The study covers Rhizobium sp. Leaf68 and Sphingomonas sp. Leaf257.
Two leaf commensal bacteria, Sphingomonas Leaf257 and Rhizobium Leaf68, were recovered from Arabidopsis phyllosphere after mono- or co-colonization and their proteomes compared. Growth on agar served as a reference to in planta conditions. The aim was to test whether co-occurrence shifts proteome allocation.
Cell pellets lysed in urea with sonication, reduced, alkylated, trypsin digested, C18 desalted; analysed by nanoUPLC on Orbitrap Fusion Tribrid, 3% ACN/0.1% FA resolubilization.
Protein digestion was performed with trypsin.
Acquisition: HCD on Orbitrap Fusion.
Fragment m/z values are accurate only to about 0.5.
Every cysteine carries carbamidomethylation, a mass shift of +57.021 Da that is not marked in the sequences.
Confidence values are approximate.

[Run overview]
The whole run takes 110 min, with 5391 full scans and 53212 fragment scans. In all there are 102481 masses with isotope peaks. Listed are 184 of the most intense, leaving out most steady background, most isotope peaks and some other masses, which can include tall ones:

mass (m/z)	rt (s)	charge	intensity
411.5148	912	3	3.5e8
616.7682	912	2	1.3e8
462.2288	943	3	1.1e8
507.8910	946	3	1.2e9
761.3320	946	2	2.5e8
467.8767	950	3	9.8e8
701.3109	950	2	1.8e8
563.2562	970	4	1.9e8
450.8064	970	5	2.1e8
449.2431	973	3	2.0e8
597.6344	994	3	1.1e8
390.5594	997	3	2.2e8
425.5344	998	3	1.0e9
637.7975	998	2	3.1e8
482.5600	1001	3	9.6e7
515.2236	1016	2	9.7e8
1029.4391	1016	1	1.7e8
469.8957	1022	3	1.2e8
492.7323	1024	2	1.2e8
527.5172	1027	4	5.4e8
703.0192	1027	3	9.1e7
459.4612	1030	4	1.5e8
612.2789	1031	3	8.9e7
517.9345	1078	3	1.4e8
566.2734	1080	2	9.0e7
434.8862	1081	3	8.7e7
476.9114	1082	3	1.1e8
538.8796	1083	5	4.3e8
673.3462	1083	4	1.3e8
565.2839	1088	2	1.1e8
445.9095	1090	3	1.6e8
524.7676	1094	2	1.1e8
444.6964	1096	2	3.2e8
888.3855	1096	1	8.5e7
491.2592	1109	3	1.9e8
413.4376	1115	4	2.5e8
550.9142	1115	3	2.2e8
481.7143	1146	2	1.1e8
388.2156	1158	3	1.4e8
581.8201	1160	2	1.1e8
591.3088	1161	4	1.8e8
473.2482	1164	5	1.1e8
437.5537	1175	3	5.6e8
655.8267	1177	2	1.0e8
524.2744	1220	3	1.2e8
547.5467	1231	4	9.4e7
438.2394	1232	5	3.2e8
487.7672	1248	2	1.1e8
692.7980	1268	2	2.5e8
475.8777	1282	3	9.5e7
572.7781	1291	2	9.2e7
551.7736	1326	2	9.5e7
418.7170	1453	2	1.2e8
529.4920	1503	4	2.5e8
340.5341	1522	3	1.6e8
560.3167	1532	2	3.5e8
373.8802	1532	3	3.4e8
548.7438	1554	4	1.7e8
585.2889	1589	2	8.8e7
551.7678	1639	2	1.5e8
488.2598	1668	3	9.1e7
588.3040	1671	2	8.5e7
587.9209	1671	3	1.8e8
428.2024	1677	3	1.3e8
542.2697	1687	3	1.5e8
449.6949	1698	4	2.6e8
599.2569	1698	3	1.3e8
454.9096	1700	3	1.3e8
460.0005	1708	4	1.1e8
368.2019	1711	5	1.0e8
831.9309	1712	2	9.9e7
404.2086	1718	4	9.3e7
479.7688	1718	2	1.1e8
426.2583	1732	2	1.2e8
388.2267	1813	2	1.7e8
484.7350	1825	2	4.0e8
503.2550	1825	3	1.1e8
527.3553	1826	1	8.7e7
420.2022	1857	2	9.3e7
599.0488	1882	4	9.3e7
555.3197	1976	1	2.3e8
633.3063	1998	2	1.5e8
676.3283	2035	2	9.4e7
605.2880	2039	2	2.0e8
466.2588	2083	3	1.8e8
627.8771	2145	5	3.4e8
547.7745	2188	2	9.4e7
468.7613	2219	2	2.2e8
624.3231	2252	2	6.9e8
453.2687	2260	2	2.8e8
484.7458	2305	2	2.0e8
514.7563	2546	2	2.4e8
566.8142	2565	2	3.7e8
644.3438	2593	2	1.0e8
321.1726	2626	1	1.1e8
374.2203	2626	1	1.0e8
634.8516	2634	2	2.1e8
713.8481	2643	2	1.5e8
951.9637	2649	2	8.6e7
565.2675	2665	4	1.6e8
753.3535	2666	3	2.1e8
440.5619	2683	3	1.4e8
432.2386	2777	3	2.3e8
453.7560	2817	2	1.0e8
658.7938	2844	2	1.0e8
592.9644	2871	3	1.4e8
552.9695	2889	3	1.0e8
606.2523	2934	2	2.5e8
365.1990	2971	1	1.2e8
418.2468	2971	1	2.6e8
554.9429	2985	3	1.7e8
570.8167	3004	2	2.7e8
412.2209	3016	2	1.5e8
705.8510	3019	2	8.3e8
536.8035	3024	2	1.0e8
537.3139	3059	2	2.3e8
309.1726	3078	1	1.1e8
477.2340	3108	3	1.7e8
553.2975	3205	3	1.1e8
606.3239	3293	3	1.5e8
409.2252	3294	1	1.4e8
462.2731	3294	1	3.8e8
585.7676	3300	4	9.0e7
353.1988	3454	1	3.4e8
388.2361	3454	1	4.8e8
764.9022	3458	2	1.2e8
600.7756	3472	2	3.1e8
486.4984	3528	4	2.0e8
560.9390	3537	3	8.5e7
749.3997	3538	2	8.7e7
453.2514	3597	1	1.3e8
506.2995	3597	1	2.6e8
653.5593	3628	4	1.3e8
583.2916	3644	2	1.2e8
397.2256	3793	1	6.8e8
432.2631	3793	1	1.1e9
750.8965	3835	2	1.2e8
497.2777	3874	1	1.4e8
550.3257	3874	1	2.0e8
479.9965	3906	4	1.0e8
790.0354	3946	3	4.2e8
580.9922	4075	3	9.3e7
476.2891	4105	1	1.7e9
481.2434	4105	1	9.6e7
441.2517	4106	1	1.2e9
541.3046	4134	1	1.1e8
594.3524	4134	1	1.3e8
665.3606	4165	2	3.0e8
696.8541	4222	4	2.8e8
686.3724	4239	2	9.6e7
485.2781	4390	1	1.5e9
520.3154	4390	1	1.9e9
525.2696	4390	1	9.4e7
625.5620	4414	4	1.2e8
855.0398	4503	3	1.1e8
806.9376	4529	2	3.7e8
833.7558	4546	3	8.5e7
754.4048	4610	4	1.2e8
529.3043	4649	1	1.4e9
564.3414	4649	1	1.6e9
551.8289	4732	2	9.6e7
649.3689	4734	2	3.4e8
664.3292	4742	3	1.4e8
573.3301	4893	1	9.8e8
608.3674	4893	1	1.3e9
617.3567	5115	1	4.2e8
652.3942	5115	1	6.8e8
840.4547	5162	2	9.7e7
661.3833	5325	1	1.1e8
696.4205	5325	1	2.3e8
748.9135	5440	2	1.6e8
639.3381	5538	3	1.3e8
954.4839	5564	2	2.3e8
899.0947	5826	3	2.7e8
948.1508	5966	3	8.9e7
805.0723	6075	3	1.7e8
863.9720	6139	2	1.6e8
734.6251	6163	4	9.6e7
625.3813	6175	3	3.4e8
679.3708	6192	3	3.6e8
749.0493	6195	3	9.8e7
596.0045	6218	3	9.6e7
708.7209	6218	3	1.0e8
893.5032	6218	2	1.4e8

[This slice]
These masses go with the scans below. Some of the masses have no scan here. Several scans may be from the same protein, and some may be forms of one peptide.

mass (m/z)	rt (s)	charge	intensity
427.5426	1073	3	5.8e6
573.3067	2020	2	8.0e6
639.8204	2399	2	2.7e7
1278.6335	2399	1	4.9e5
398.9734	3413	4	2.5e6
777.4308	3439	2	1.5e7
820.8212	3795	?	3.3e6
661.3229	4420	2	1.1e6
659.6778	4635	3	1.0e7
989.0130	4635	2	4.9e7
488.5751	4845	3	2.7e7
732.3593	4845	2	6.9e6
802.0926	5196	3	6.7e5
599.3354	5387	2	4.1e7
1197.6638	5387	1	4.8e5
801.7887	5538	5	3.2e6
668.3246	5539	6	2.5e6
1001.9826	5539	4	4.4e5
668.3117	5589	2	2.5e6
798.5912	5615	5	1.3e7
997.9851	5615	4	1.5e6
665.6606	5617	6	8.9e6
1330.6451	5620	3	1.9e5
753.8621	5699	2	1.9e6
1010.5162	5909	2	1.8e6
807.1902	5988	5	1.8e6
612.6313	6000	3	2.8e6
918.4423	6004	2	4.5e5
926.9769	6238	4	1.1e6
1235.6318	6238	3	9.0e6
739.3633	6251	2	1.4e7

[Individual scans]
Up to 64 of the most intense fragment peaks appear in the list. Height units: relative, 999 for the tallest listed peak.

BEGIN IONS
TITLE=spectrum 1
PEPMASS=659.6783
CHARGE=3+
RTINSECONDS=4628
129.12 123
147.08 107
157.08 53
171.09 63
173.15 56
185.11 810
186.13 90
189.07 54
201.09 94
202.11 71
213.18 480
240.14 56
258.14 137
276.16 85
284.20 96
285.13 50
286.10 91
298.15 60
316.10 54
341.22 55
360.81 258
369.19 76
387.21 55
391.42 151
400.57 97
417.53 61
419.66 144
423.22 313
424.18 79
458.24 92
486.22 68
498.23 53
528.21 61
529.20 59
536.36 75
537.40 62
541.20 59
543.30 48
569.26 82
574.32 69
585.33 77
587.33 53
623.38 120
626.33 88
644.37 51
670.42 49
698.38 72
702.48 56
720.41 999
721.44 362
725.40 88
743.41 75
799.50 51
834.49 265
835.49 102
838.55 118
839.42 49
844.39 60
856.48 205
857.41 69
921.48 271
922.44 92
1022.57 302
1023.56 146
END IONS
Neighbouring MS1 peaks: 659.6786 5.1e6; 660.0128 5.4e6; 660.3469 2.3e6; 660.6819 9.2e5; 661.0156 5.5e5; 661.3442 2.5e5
Ions assigned: 129.12 y1-H2O, 147.08 y1, 185.11 a2, 213.18 b2, 258.14 y2-H2O, 276.16 y2, 284.20 b3, 360.81 y6 2+, 419.66 b9-H2O 2+, 423.22 y3, 424.18 y3 13C, 528.21 b5, 536.36 y4, 585.33 b6, 623.38 y5, 670.42 a7, 698.38 b7, 702.48 y6-H2O, 720.41 y6, 725.40 y14 2+, 799.50 b8, 834.49 y7, 835.49 y7 13C, 856.48 b9, 857.41 b9 13C, 921.48 y8, 922.44 y8 13C, 1022.57 y9, 1023.56 y9 13C
Peptide candidates:
#1 LVAEDGLTGVTSNPSIFEK - very high

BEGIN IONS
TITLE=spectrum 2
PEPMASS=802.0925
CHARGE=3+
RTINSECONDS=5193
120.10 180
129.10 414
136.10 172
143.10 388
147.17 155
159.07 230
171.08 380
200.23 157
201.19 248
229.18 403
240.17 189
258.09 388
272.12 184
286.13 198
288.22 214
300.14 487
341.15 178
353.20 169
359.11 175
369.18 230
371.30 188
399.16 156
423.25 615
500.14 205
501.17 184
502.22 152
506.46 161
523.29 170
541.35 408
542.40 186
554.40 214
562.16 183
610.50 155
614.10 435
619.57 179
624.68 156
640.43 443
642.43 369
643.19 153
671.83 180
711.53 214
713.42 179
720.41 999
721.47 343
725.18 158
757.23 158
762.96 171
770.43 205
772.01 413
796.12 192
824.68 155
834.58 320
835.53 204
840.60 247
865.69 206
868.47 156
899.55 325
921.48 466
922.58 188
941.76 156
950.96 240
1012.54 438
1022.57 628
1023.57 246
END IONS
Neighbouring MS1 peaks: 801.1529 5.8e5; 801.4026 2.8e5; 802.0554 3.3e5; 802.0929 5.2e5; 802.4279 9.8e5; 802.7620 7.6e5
Compared with scan 1, the neutral mass is about 427.24 Da heavier. Recurring here: that scan's y1, y3, y6, y7, y8 and y9. Moved by the same mass: that scan's b3 to 711.53 (b7 here), b6 to 1012.54 (b10 here).
Ions assigned: 120.10 immonium F, 129.10 y1-H2O, 143.10 a2, 147.17 y1, 171.08 b2, 272.12 a3, 300.14 b3, 423.25 y3, 523.29 b5-H2O, 541.35 b5, 542.40 b5 13C, 554.40 b11-H2O 2+, 614.10 b12 2+, 640.43 b6 or y12 2+, 642.43 b13 2+, 711.53 b7, 720.41 y6, 721.47 y6 13C, 796.12 prec-H2O 3+, 834.58 y7, 835.53 y7 13C, 840.60 b8, 921.48 y8, 922.58 y8 13C, 1012.54 b10, 1022.57 y9, 1023.57 y9 13C
Peptide candidates:
#1 GLEKLVAEDGLTGVTSNPSIFEK - very high

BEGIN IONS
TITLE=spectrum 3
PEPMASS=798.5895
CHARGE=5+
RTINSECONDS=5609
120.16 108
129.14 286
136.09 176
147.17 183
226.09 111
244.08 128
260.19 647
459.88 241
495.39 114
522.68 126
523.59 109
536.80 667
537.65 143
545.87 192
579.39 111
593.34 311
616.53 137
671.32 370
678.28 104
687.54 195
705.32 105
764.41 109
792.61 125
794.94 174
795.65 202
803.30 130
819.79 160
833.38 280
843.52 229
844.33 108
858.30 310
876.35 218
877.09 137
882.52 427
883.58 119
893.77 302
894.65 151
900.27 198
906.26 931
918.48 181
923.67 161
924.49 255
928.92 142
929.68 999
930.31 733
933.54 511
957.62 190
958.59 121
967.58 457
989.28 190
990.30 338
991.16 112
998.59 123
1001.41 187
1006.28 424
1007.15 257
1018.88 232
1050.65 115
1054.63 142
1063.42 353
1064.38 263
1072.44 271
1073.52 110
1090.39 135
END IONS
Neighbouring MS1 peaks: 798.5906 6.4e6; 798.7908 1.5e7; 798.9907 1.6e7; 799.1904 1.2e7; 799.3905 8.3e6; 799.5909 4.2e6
Ions assigned: 120.16 immonium F, 129.14 y1-H2O, 136.09 immonium Y, 147.17 y1, 260.19 y2 or b3, 459.88 b9 2+, 495.39 b10 2+, 545.87 b11 2+, 671.32 y18 3+, 687.54 y6, 803.30 b8, 833.38 y22 3+, 858.30 y14 2+, 882.52 y23 3+, 893.77 y15 2+, 906.26 y24 3+, 918.48 b9, 929.68 y25 3+, 957.62 y17 2+, 967.58 y26 3+, 989.28 b10, 990.30 b19 2+, 1006.28 y18 2+, 1063.42 y19 2+, 1072.44 b11-H2O, 1073.52 b11-H2O 13C, 1090.39 b11
Peptide candidates:
#1 AMGHGDAYDATLAAFDKENPGAATIDRYEHLAIQDIK - very high

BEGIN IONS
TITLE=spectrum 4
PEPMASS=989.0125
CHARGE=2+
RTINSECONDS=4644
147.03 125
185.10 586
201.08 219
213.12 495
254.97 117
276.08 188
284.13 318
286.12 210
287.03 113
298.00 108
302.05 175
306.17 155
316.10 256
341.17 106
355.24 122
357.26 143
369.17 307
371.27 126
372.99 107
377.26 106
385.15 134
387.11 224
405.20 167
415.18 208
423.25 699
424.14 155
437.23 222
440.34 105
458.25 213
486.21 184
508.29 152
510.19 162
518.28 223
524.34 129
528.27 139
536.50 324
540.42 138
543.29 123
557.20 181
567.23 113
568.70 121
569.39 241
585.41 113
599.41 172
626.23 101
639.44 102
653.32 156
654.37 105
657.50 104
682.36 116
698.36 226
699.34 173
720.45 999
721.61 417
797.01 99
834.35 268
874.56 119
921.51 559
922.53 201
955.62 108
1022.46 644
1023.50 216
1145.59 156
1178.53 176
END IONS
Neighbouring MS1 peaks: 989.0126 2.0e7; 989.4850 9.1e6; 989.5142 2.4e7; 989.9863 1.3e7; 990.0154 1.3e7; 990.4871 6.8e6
Same neutral mass as scan 1, in a different charge state and at about the same time. The peaks in common include that scan's y1, y2, y3, y4, y6, y7, y8 and y9.
Ions assigned: 147.03 y1, 185.10 a2, 213.12 b2, 276.08 y2, 284.13 b3, 385.15 a4, 405.20 y3-H2O, 423.25 y3, 424.14 y3 13C, 510.19 b5-H2O, 518.28 y4-H2O, 528.27 b5, 536.50 y4, 557.20 a6, 567.23 b6-H2O, 585.41 b6, 698.36 b7, 720.45 y6, 721.61 y6 13C, 834.35 y7, 921.51 y8, 922.53 y8 13C, 955.62 b10, 1022.46 y9, 1023.50 y9 13C, 1178.53 y11
Peptide candidates:
#1 LVAEDGLTGVTSNPSIFEK - very high

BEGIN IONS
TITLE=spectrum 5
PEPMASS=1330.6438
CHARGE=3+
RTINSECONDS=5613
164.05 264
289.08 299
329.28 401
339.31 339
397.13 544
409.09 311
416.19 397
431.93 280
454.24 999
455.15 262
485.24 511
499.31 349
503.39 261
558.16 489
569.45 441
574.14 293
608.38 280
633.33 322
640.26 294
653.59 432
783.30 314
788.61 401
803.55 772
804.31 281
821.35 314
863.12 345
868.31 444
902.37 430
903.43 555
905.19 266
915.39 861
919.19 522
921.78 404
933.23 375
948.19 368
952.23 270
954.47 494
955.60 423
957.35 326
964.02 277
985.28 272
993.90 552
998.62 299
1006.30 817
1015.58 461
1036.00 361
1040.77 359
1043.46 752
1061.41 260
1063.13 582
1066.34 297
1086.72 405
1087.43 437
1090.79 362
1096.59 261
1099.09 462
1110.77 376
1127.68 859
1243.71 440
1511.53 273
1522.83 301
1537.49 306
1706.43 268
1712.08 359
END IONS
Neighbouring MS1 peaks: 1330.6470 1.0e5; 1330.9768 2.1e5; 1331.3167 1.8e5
Ions assigned: 397.13 b4, 454.24 b5, 455.15 b5 13C, 503.39 y4, 569.45 b6, 640.26 b7, 803.55 b8, 933.23 b18 2+, 1006.30 y18 2+, 1063.13 y19 2+ or y29 3+, 1127.68 y20 2+
Peptide candidates:
#1 AMGHGDAYDATLAAFDKENPGAATIDRYEHLAIQDIK as its M+1 isotope - high

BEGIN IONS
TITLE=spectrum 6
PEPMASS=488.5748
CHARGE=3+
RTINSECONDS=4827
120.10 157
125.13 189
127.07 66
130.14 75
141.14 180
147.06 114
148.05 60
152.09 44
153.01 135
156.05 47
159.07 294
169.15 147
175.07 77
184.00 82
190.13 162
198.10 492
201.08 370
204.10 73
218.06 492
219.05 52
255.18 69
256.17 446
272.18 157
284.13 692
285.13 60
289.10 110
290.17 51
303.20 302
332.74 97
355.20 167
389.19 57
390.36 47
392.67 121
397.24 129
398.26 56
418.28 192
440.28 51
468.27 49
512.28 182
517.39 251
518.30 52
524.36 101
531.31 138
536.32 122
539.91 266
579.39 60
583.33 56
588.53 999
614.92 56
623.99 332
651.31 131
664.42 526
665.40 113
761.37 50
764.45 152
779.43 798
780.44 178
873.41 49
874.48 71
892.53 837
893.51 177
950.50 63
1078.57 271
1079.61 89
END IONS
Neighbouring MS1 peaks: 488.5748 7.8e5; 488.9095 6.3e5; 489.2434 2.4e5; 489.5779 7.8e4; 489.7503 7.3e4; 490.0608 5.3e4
Ions assigned: 120.10 immonium F, 130.14 y1-NH3, 147.06 y1, 152.09 y2 2+, 159.07 immonium W, 190.13 a2, 218.06 b2, 289.10 b3, 303.20 y2, 332.74 y5 2+, 418.28 y3, 517.39 y4, 518.30 y4 13C, 539.91 y8 2+, 579.39 y9-H2O 2+, 588.53 y9 2+, 614.92 y10-H2O 2+, 623.99 y10 2+, 664.42 y5, 665.40 y5 13C, 779.43 y6, 780.44 y6 13C, 874.48 y7-H2O, 892.53 y7, 893.51 y7 13C, 1078.57 y8, 1079.61 y8 13C
Peptide candidates:
#1 GCAPWLDFVDRK - very high

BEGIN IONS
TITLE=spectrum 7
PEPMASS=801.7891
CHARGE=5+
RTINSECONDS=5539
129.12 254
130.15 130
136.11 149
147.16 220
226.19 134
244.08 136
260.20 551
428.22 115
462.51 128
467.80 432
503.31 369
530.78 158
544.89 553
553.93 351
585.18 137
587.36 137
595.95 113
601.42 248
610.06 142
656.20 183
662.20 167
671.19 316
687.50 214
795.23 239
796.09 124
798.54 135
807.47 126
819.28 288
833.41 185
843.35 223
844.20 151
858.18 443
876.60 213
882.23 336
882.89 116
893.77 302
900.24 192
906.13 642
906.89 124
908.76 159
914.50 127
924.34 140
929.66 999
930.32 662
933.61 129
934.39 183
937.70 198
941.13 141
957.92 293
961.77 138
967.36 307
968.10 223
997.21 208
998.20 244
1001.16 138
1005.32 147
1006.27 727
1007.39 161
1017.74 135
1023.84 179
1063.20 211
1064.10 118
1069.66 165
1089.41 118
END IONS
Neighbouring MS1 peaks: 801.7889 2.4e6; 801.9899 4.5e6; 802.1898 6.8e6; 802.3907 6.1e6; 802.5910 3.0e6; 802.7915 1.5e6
Relative to scan 3, this peptide measures about 16.00 Da heavier. Shared peaks include that scan's y15 2+, y18 2+, y18 3+, y22 3+, y23 3+, y24 3+, y25 3+ and y26 3+. Moved by the same mass, divided by the ion's charge: that scan's b8 to 819.28, b9 to 934.39, b9 2+ to 467.80, b10 to 1005.32, b11 2+ to 553.93.
Ions assigned: 129.12 y1-H2O, 136.11 immonium Y, 147.16 y1, 260.20 y2, 467.80 b9 2+, 503.31 y4, 553.93 b11 2+, 585.18 b6, 656.20 b7, 671.19 y18 3+, 687.50 y6, 807.47 y13 2+, 819.28 b8, 833.41 y22 3+, 858.18 y14 2+, 876.60 b17 2+, 882.23 y23 3+, 893.77 y15 2+, 906.13 y24 3+, 929.66 y25 3+, 934.39 b9, 937.70 y8, 941.13 b18 2+, 967.36 y26 3+, 998.20 b19 2+, 1001.16 y27 3+, 1005.32 b10, 1006.27 y18 2+, 1063.20 y19 2+ or y29 3+
Peptide candidates:
#1 AM[Oxidation]GHGDAYDATLAAFDKENPGAATIDRYEHLAIQDIK - very high

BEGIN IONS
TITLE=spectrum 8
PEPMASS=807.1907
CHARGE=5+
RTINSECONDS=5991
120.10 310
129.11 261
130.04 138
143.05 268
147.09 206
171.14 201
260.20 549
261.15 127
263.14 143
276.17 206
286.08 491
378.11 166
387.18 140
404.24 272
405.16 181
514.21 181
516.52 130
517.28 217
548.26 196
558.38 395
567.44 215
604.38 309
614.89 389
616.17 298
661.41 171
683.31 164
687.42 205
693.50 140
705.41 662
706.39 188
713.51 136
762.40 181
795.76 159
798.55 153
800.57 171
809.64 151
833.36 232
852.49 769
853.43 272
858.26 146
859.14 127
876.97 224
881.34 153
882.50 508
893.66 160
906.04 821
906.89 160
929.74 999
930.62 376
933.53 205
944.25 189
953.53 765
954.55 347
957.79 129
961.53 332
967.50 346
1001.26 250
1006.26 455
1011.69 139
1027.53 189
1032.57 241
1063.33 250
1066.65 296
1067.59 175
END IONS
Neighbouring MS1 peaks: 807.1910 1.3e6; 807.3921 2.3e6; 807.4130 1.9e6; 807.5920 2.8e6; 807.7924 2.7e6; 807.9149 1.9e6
Compared with scan 3, this peptide measures about 43.01 Da heavier. The peaks in common include scan 3's y15 2+, y17 2+, y18 2+, y22 3+, y23 3+, y24 3+, y25 3+ and y26 3+. Moved by the same mass, divided by the ion's charge: scan 3's b11 2+ to 567.44, b19 2+ to 1011.69.
Ions assigned: 120.10 immonium F, 129.11 y1-H2O, 147.09 y1, 260.20 y2, 567.44 b11 2+, 683.31 b7, 687.42 y6, 693.50 y11 2+, 800.57 y7, 833.36 y22 3+, 858.26 y14 2+, 882.50 y23 3+, 893.66 y15 2+, 906.04 y24 3+, 929.74 y25 3+, 957.79 y17 2+, 967.50 y26 3+, 1006.26 y18 2+, 1011.69 b19 2+, 1032.57 b10 or b29 3+, 1066.65 y9, 1067.59 y9 13C
Peptide candidates:
#1 [Carbamyl]-AMGHGDAYDATLAAFDKENPGAATIDRYEHLAIQDIK - low

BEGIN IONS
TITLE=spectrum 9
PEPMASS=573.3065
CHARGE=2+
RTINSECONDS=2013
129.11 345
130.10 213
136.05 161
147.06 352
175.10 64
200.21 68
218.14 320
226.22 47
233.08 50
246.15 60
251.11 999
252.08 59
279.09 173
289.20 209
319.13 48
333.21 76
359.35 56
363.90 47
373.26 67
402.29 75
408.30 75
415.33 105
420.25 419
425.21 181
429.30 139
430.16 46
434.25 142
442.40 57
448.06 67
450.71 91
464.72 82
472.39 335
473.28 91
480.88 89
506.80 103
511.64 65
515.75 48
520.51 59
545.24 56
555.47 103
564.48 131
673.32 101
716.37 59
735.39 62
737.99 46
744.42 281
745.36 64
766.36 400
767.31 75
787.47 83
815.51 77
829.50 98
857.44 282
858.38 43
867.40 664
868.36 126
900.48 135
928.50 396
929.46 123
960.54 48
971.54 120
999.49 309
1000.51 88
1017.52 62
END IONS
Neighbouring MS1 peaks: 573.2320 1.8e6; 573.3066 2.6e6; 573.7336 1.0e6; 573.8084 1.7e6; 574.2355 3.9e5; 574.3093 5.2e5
Ions assigned: 129.11 y1-H2O, 147.06 y1, 175.10 a2, 200.21 y2-H2O, 218.14 y2, 289.20 y3, 402.29 y4, 429.30 b7 2+, 464.72 b8 2+, 472.39 y8 2+, 473.28 y5, 545.24 b4, 564.48 prec-H2O 2+, 673.32 b5, 716.37 a6, 744.42 b6, 745.36 b6 13C, 787.47 y7, 857.44 b7, 858.38 b7 13C, 900.48 a8, 928.50 b8, 929.46 b8 13C, 971.54 a9, 999.49 b9, 1000.51 b9 13C
Peptide candidates:
#1 SDRWQALAAK - very high

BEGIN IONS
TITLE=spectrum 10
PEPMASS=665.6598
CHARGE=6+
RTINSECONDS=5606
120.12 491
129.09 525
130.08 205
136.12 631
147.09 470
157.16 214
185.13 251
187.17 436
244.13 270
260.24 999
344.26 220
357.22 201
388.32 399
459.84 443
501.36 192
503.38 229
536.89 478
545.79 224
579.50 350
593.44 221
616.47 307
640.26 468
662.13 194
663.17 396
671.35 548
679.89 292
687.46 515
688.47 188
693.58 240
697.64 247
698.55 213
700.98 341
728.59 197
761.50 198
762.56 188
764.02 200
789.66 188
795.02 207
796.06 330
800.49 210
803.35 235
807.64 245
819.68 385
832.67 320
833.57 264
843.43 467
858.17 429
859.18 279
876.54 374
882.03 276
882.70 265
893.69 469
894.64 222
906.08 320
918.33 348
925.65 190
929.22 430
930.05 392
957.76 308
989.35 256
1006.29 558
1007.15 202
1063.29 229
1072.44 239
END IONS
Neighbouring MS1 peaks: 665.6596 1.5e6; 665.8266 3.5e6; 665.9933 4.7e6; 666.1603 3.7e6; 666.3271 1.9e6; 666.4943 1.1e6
Same neutral mass as scan 3, in a different charge state and at about the same time. Recurring here: scan 3's y1, y6, y14 2+, y15 2+, y17 2+, y18 2+, y18 3+ and y24 3+.
Ions assigned: 120.12 immonium F, 129.09 y1-H2O, 136.12 immonium Y, 147.09 y1, 185.13 b2-H2O, 260.24 y2, 344.26 y6 2+, 357.22 y3-H2O, 459.84 b9 2+, 503.38 y4, 545.79 b11 2+, 616.47 y5, 640.26 b7, 671.35 y18 3+, 687.46 y6, 688.47 y6 13C, 693.58 y11 2+, 795.02 y21 3+, 800.49 y7, 803.35 b8, 807.64 y13 2+, 858.17 y14 2+, 893.69 y15 2+, 906.08 y24 3+, 918.33 b9, 957.76 y17 2+, 989.35 b10, 1006.29 y18 2+, 1063.29 y19 2+ or y29 3+, 1072.44 b11-H2O
Peptide candidates:
#1 AMGHGDAYDATLAAFDKENPGAATIDRYEHLAIQDIK - very high

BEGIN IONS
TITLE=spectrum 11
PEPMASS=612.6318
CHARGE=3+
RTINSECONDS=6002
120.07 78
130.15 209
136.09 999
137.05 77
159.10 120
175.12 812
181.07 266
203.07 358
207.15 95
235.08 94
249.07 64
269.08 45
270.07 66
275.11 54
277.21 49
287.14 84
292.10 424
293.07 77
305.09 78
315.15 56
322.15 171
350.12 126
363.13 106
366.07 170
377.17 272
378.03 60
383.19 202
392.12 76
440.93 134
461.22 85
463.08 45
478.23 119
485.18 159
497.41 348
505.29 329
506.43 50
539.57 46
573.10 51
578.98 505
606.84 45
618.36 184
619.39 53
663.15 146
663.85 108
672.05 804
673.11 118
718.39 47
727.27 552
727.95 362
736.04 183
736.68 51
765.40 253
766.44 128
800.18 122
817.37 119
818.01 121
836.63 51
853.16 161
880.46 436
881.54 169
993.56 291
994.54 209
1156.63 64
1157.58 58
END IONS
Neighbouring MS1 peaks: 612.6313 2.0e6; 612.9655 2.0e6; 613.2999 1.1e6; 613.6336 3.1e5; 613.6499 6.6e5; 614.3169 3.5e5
Ions assigned: 120.07 immonium F, 136.09 immonium Y, 159.10 immonium W, 175.12 y1, 203.07 b2, 366.07 b3, 377.17 y3, 378.03 y3 13C, 383.19 y6 2+, 440.93 y7 2+, 497.41 y8 2+, 505.29 y4, 506.43 y4 13C, 578.98 y9 2+, 606.84 prec-H2O 3+, 618.36 y5, 619.39 y5 13C, 672.05 y10 2+, 736.04 y11 2+, 765.40 y6, 766.44 y6 13C, 817.37 y12 2+, 853.16 y13 2+, 880.46 y7, 881.54 y7 13C, 993.56 y8, 994.54 y8 13C, 1156.63 y9, 1157.58 y9 13C
Peptide candidates:
#1 MAYQWYLDFLKSDR - very high

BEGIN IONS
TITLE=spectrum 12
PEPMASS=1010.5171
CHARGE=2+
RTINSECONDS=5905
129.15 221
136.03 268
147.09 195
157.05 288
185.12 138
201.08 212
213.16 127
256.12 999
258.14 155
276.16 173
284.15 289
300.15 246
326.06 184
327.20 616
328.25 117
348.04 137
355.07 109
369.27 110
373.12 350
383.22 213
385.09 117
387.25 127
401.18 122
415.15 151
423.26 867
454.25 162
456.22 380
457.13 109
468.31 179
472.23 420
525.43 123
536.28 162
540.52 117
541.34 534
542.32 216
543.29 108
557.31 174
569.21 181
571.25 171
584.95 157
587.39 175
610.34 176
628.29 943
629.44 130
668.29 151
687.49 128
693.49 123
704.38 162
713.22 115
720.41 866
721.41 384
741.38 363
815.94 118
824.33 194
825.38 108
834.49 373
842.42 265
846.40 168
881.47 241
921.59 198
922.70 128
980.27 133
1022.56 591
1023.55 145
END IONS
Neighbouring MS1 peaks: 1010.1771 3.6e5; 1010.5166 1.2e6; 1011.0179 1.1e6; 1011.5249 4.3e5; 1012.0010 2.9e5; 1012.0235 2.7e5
Relative to scan 1, this peptide measures about 43.01 Da heavier. The peaks in common include that scan's y1, y2, y3, y4, y6, y7, y8 and y9. Moved by the same mass: that scan's b2 to 256.12, b3 to 327.20, b5 to 571.25, b6 to 628.29, b7 to 741.38.
Ions assigned: 129.15 a1 or y1-H2O, 147.09 y1, 157.05 b1, 256.12 b2, 258.14 y2-H2O, 276.16 y2, 327.20 b3, 423.26 y3, 456.22 b4, 457.13 b4 13C, 536.28 y4, 571.25 b5, 610.34 b6-H2O, 628.29 b6, 629.44 b6 13C, 720.41 y6, 721.41 y6 13C, 741.38 b7, 824.33 b8-H2O, 825.38 b8-H2O 13C, 834.49 y7, 842.42 b8, 881.47 b9-H2O, 921.59 y8, 922.70 y8 13C, 1022.56 y9, 1023.55 y9 13C
Peptide candidates:
#1 [Carbamyl]-LVAEDGLTGVTSNPSIFEK - high

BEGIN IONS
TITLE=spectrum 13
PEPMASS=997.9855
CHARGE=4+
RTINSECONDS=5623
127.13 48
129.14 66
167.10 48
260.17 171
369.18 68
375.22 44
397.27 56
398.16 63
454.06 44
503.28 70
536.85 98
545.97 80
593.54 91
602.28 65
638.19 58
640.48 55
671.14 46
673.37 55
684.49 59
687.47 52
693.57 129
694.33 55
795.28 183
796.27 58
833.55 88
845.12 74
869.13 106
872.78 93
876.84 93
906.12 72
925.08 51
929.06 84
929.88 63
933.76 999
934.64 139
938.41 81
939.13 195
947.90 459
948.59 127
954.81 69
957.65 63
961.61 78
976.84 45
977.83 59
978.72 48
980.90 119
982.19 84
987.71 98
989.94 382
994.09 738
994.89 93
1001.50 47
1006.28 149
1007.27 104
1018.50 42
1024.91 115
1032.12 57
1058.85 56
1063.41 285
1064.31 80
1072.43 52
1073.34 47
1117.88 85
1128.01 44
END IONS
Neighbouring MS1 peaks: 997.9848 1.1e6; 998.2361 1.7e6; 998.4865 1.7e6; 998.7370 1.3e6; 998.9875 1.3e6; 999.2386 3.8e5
The same neutral mass as scan 3, at another charge and at about the same time. Shared peaks include that scan's b11 2+, b19 2+, y6, y17 2+, y18 2+ and y19 2+.
Ions assigned: 129.14 y1-H2O, 260.17 y2 or b3, 375.22 y3, 397.27 b4, 454.06 b5, 503.28 y4, 545.97 b11 2+, 602.28 b12 2+, 673.37 b14 2+, 687.47 y6, 693.57 y11 2+, 929.06 y16 2+, 957.65 y17 2+, 980.90 b19-H2O 2+, 989.94 b19 2+, 1006.28 y18 2+, 1024.91 y28 3+, 1063.41 y19 2+, 1072.43 b11-H2O
Peptide candidates:
#1 AMGHGDAYDATLAAFDKENPGAATIDRYEHLAIQDIK - very high

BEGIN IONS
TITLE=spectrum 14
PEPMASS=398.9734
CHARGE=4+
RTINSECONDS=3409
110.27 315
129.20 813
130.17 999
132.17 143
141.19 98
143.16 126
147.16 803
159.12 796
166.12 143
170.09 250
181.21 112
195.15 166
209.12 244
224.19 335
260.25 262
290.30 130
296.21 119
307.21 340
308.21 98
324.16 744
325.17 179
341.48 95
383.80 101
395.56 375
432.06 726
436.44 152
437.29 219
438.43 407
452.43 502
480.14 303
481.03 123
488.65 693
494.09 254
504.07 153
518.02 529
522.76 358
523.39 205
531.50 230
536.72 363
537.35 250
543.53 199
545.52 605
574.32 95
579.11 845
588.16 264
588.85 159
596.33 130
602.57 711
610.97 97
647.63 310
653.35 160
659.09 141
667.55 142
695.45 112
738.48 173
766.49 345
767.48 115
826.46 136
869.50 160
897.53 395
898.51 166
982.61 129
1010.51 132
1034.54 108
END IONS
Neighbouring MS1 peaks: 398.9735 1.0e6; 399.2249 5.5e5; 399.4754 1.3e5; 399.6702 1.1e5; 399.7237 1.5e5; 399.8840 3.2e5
Ions assigned: 110.27 immonium H, 129.20 y1-H2O, 147.16 y1, 159.12 immonium W, 260.25 y2, 432.06 y11 3+, 436.44 y7 2+, 437.29 b3, 488.65 b8 2+, 494.09 y8 2+ or y12 3+, 543.53 y9 2+, 545.52 b9 2+, 579.11 y10 2+, 647.63 y11 2+, 667.55 b11 2+
Peptide candidates:
#1 LWHAVDRPNLMIK - very high

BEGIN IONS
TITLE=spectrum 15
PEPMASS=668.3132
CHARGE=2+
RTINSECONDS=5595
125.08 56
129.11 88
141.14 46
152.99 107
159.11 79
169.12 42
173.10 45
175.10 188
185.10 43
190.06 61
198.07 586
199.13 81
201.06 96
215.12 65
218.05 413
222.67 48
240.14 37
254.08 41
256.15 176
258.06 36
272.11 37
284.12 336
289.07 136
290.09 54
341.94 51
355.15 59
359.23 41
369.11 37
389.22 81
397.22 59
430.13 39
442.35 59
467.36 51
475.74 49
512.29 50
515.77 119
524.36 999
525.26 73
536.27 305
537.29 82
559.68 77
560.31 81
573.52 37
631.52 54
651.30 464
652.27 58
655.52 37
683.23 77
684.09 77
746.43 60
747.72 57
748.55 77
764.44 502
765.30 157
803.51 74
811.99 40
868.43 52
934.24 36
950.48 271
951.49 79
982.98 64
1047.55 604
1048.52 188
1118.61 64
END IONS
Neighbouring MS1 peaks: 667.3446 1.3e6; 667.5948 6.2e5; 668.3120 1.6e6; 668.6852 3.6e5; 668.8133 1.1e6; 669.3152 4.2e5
Against scan 6, the neutral mass is about 128.09 Da lighter. The peaks in common include that scan's b2 and b3. Shifted by that mass: scan 6's y2 to 175.10 (y1 here), y3 to 290.09 (y2 here), y4 to 389.22 (y3 here), y5 to 536.27 (y4 here), y6 to 651.30 (y5 here).
Ions assigned: 159.11 immonium W, 175.10 y1, 190.06 a2, 201.06 b2-NH3, 218.05 b2, 289.07 b3, 290.09 y2, 389.22 y3, 475.74 y7 2+, 524.36 y8 2+, 536.27 y4, 537.29 y4 13C, 651.30 y5, 652.27 y5 13C, 746.43 y6-H2O, 764.44 y6, 765.30 y6 13C, 950.48 y7, 951.49 y7 13C, 1047.55 y8, 1048.52 y8 13C, 1118.61 y9
Peptide candidates:
#1 GCAPWLDFVDR - very high

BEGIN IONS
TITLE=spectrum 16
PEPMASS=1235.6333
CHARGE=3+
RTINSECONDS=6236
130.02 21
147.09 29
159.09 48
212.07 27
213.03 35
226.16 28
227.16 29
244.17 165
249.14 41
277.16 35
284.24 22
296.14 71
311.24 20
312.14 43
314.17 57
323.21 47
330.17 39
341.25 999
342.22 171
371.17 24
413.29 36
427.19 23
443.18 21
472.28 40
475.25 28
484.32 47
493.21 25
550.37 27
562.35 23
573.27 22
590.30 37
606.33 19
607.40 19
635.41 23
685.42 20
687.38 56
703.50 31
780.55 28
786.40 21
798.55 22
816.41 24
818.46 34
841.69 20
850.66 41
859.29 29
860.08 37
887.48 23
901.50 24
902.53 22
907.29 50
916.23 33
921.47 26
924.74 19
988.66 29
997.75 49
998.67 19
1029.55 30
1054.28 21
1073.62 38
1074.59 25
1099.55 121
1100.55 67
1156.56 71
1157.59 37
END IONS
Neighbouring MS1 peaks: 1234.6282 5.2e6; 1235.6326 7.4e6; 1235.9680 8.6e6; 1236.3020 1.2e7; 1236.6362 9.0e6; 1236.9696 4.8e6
Ions assigned: 147.09 y1, 159.09 immonium W, 226.16 y2-H2O, 244.17 y2, 323.21 y3-H2O, 341.25 y3, 413.29 b3, 472.28 y4, 484.32 b4, 573.27 y5, 687.38 y6, 786.40 y7, 887.48 y8, 1073.62 b10, 1074.59 b10 13C, 1099.55 y10, 1100.55 y10 13C, 1156.56 y11, 1157.59 y11 13C
Peptide candidates:
#1 LLWASTGTKDPSFPDTLYIDTLIGPDTVNTMPPK - very high

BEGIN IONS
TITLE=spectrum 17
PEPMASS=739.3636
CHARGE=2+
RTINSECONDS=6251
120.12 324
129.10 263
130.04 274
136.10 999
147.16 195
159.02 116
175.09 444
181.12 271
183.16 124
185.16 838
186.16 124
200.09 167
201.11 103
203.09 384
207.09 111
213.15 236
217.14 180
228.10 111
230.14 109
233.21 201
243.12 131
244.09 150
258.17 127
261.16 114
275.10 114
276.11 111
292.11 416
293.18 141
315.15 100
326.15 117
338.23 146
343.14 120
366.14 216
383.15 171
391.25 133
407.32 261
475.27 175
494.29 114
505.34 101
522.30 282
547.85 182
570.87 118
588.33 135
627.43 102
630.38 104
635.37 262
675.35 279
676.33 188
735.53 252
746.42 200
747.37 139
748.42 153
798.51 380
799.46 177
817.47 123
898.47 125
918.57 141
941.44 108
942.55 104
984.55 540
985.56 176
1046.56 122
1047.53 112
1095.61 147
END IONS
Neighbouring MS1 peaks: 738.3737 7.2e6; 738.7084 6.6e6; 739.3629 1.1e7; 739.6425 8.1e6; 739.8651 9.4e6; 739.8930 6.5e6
Compared with scan 11, this peptide measures about 358.16 Da lighter. The peaks in common include that scan's b2 and b3. Shifted by that mass: that scan's y4 to 147.16 (y1 here), y6 to 407.32 (y3 here), y7 to 522.30 (y4 here), y8 to 635.37 (y5 here), y9 to 798.51 (y6 here).
Ions assigned: 120.12 immonium F, 129.10 y1-H2O, 136.10 immonium Y, 147.16 y1, 159.02 immonium W, 175.09 a2, 185.16 b2-H2O, 203.09 b2, 338.23 a3, 366.14 b3, 407.32 y3, 494.29 b4, 522.30 y4, 635.37 y5, 798.51 y6, 799.46 y6 13C, 984.55 y7, 985.56 y7 13C, 1095.61 y8-NH3
Peptide candidates:
#1 MAYQWYLDFLK - very high

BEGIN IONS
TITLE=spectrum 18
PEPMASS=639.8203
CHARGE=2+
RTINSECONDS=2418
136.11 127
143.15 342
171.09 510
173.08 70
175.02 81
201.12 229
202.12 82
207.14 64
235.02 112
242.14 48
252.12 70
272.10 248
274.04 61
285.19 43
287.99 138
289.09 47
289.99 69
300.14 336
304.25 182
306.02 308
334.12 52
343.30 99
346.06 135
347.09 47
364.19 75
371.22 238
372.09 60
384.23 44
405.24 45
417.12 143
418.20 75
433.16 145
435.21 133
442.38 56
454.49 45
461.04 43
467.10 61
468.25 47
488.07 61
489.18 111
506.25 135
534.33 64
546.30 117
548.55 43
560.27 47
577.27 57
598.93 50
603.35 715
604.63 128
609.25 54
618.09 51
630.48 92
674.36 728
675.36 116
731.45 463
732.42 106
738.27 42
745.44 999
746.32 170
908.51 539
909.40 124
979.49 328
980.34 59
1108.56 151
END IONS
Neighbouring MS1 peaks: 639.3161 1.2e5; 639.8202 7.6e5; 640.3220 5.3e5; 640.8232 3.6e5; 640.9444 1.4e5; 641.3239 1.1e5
Ions assigned: 136.11 immonium Y, 143.15 a2, 171.09 b2, 175.02 y1, 272.10 a3, 300.14 b3, 304.25 y2, 343.30 a4, 371.22 b4, 372.09 b4 13C, 433.16 y3, 506.25 a5, 534.33 b5, 546.30 y4, 577.27 a6, 603.35 y5, 674.36 y6, 675.36 y6 13C, 745.44 y7, 746.32 y7 13C, 908.51 y8, 909.40 y8 13C, 979.49 y9, 980.34 y9 13C, 1108.56 y10
Peptide candidates:
#1 VAEAYAAGLEER - very high

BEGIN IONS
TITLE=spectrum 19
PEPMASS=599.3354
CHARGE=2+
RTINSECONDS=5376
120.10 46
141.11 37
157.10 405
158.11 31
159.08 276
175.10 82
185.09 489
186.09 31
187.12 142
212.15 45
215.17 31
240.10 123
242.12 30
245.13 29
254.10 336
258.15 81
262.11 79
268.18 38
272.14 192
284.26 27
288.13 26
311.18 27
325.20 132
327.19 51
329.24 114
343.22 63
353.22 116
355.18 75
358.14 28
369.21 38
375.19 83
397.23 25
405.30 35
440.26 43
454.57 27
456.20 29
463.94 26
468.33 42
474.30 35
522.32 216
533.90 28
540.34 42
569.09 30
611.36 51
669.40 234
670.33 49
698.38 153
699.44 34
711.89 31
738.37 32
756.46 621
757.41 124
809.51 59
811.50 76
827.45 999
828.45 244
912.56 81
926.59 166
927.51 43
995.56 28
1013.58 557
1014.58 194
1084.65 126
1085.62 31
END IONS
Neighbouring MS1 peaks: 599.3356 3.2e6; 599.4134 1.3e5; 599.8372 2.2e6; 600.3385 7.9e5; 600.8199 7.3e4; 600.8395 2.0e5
Ions assigned: 120.10 immonium F, 157.10 a2, 175.10 y1, 185.09 b2, 245.13 y2-NH3, 254.10 b3-H2O, 262.11 y2, 272.14 b3, 343.22 a4, 353.22 b4-H2O, 358.14 y3-NH3, 375.19 y3, 463.94 y8 2+, 522.32 y4, 669.40 y5, 670.33 y5 13C, 738.37 y6-H2O, 756.46 y6, 757.41 y6 13C, 809.51 y7-H2O, 827.45 y7, 828.45 y7 13C, 926.59 y8, 927.51 y8 13C, 1013.58 y9, 1014.58 y9 13C, 1084.65 y10, 1085.62 y10 13C
Peptide candidates:
#1 IASVASFFISR - very high

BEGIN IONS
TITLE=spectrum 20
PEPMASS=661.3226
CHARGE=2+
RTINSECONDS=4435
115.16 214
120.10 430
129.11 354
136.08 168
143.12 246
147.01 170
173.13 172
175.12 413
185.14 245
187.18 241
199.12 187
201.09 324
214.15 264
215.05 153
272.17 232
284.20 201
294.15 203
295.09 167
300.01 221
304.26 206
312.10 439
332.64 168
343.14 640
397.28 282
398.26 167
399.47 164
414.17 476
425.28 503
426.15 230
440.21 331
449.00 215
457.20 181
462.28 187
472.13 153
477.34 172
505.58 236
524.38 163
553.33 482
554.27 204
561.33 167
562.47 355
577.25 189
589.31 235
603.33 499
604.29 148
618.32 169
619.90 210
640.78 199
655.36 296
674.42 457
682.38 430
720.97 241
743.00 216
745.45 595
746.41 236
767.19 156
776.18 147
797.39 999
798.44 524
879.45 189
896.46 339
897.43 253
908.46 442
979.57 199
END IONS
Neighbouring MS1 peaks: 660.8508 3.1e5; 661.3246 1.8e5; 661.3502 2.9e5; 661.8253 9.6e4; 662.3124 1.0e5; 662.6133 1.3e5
Against scan 18, this peptide measures about 43.00 Da heavier. Recurring here: scan 18's y1, y2, y5, y6, y7, y8 and y9. Shifted by that mass: that scan's b2 to 214.15, b3 to 343.14, b4 to 414.17, b5 to 577.25.
Ions assigned: 115.16 a1, 136.08 immonium Y, 143.12 b1, 175.12 y1, 214.15 b2, 304.26 y2, 343.14 b3, 414.17 b4, 577.25 b5, 603.33 y5, 604.29 y5 13C, 674.42 y6, 745.45 y7, 746.41 y7 13C, 908.46 y8, 979.57 y9
Peptide candidates:
#1 [Carbamyl]-VAEAYAAGLEER - high

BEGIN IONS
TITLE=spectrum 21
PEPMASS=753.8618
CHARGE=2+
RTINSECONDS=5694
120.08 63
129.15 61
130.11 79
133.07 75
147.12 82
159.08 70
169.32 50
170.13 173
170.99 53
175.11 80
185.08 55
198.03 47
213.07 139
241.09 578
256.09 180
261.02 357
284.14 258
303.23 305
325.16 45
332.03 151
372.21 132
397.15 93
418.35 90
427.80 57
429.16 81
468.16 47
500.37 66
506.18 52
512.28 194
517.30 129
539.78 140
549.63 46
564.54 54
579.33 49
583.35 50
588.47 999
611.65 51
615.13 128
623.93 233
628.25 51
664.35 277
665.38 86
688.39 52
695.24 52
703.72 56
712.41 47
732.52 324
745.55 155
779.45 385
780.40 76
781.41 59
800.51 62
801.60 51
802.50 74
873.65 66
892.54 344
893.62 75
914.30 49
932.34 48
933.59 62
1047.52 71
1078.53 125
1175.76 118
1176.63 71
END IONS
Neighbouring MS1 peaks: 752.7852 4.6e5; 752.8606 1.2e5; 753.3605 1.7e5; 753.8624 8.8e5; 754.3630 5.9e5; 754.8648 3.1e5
Against scan 6, this peptide measures about 43.01 Da heavier. Recurring here: scan 6's y4, y5, y6, y7, y8, y8 2+, y9 2+ and y10 2+. Shifted by that mass: that scan's b2 to 261.02, b3 to 332.03.
Ions assigned: 120.08 immonium F, 129.15 y1-H2O, 130.11 y1-NH3, 147.12 y1, 159.08 immonium W, 261.02 b2, 303.23 y2, 332.03 b3, 418.35 y3, 429.16 b4, 500.37 y4-NH3, 517.30 y4, 539.78 y8 2+, 588.47 y9 2+, 615.13 b5, 623.93 y10 2+, 664.35 y5, 665.38 y5 13C, 779.45 y6, 780.40 y6 13C, 892.54 y7, 893.62 y7 13C, 1078.53 y8, 1175.76 y9, 1176.63 y9 13C
Peptide candidates:
#1 [Carbamyl]-GCAPWLDFVDRK - high

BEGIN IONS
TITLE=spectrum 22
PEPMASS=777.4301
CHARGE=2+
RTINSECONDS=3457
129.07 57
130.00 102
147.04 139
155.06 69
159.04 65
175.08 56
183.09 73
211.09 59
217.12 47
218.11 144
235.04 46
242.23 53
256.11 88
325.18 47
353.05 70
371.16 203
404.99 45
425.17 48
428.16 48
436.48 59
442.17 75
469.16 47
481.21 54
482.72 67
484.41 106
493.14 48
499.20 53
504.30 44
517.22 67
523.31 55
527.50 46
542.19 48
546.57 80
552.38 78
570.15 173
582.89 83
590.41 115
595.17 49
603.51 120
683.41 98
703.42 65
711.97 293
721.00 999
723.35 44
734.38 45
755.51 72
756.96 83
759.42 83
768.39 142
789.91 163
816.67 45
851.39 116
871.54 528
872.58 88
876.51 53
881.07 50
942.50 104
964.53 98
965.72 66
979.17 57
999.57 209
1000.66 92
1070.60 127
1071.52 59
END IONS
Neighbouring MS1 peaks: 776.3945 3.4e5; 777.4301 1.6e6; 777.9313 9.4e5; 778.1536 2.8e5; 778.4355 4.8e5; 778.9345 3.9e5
Ions assigned: 129.07 y1-H2O, 130.00 y1-NH3, 147.04 y1, 183.09 a2, 211.09 b2, 218.11 y2, 484.41 b5, 590.41 y6, 683.41 b8, 703.42 y7, 711.97 y16-H2O 2+, 721.00 y16 2+, 768.39 prec-H2O 2+, 851.39 b10, 871.54 y9, 872.58 y9 13C, 942.50 y10, 964.53 b11, 965.72 b11 13C, 999.57 y11, 1000.66 y11 13C, 1070.60 y12, 1071.52 y12 13C
Peptide candidates:
#1 IPGTDAGAPAISATIAK - very high

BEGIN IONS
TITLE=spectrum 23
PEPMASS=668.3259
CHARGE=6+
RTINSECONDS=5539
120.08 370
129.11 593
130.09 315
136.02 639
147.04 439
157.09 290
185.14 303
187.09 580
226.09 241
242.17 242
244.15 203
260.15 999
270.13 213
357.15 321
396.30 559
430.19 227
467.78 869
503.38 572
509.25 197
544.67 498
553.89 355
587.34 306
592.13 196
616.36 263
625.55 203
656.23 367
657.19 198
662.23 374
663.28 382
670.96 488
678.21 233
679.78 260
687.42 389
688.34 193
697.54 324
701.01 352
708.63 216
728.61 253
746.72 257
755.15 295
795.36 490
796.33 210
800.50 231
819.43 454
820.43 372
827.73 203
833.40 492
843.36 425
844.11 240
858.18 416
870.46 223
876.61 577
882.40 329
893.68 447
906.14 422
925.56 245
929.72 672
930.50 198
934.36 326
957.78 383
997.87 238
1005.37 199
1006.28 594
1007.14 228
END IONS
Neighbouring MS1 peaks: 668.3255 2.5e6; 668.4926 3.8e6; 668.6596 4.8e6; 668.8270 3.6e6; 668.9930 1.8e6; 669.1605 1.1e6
Same neutral mass as scan 7, in a different charge state and at about the same time. Recurring here: that scan's y4, y6, y15 2+, y18 2+, y22 3+, y23 3+, y24 3+ and y25 3+.
Ions assigned: 120.08 immonium F, 129.11 y1-H2O, 136.02 immonium Y, 147.04 y1, 242.17 y2-H2O, 260.15 y2, 467.78 b9 2+, 503.38 y4, 553.89 b11 2+, 616.36 y5, 656.23 b7, 657.19 b7 13C, 687.42 y6, 688.34 y6 13C, 755.15 b15 2+, 800.50 y7, 819.43 b8, 833.40 y22 3+, 876.61 b17 2+, 882.40 y23 3+, 893.68 y15 2+, 906.14 y24 3+, 929.72 y25 3+, 934.36 b9, 997.87 b19 2+, 1005.37 b10, 1006.28 y18 2+
Peptide candidates:
#1 AM[Oxidation]GHGDAYDATLAAFDKENPGAATIDRYEHLAIQDIK - very high

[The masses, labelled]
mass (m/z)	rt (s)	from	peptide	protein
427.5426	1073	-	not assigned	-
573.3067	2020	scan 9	SDRWQALAAK	tal
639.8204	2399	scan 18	VAEAYAAGLEER	tal
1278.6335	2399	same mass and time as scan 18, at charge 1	VAEAYAAGLEER	tal
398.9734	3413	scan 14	LWHAVDRPNLMIK	tal
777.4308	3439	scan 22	IPGTDAGAPAISATIAK	tal
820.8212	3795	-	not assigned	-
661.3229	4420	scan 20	[Carbamyl]-VAEAYAAGLEER	tal
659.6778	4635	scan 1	LVAEDGLTGVTSNPSIFEK	tal
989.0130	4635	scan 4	LVAEDGLTGVTSNPSIFEK	tal
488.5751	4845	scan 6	GCAPWLDFVDRK	tal
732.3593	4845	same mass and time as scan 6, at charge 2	GCAPWLDFVDRK	tal
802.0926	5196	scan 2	GLEKLVAEDGLTGVTSNPSIFEK	tal
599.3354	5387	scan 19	IASVASFFISR	tal
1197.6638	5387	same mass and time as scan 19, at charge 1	IASVASFFISR	tal
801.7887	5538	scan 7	AM[Oxidation]GHGDAYDATLAAFDKENPGAATIDRYEHLAIQDIK	tal
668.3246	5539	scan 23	AM[Oxidation]GHGDAYDATLAAFDKENPGAATIDRYEHLAIQDIK	tal
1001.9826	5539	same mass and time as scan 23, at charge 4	AM[Oxidation]GHGDAYDATLAAFDKENPGAATIDRYEHLAIQDIK	tal
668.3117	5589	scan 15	GCAPWLDFVDR	tal
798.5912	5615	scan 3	AMGHGDAYDATLAAFDKENPGAATIDRYEHLAIQDIK	tal
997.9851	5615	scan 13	AMGHGDAYDATLAAFDKENPGAATIDRYEHLAIQDIK	tal
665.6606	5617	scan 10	AMGHGDAYDATLAAFDKENPGAATIDRYEHLAIQDIK	tal
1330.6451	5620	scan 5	AMGHGDAYDATLAAFDKENPGAATIDRYEHLAIQDIK as its M+1 isotope	tal
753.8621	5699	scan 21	[Carbamyl]-GCAPWLDFVDRK	tal
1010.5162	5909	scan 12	[Carbamyl]-LVAEDGLTGVTSNPSIFEK	tal
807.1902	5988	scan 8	[Carbamyl]-AMGHGDAYDATLAAFDKENPGAATIDRYEHLAIQDIK (uncertain)	tal, if the peptide is right
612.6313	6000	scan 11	MAYQWYLDFLKSDR	tal
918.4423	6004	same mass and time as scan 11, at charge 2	MAYQWYLDFLKSDR	tal
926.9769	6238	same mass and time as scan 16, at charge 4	LLWASTGTKDPSFPDTLYIDTLIGPDTVNTMPPK	tal
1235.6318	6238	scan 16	LLWASTGTKDPSFPDTLYIDTLIGPDTVNTMPPK	tal
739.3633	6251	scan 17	MAYQWYLDFLK	tal

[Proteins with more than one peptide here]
- Scans 1, 2, 3, 4, 5, 6, 7, 9, 10, 11, 12, 13, 14, 15, 16, 17, 18, 19, 20, 21, 22 and 23: 13 peptides of Transaldolase (tal, A0ABU5LTT1, Sphingomonas sanguinis). These scans cover residues 11-22, 28-87, 129-158, 176-187, 197-207, 244-264 and 271-304 of its 373 residues. Scan 8 may belong here too.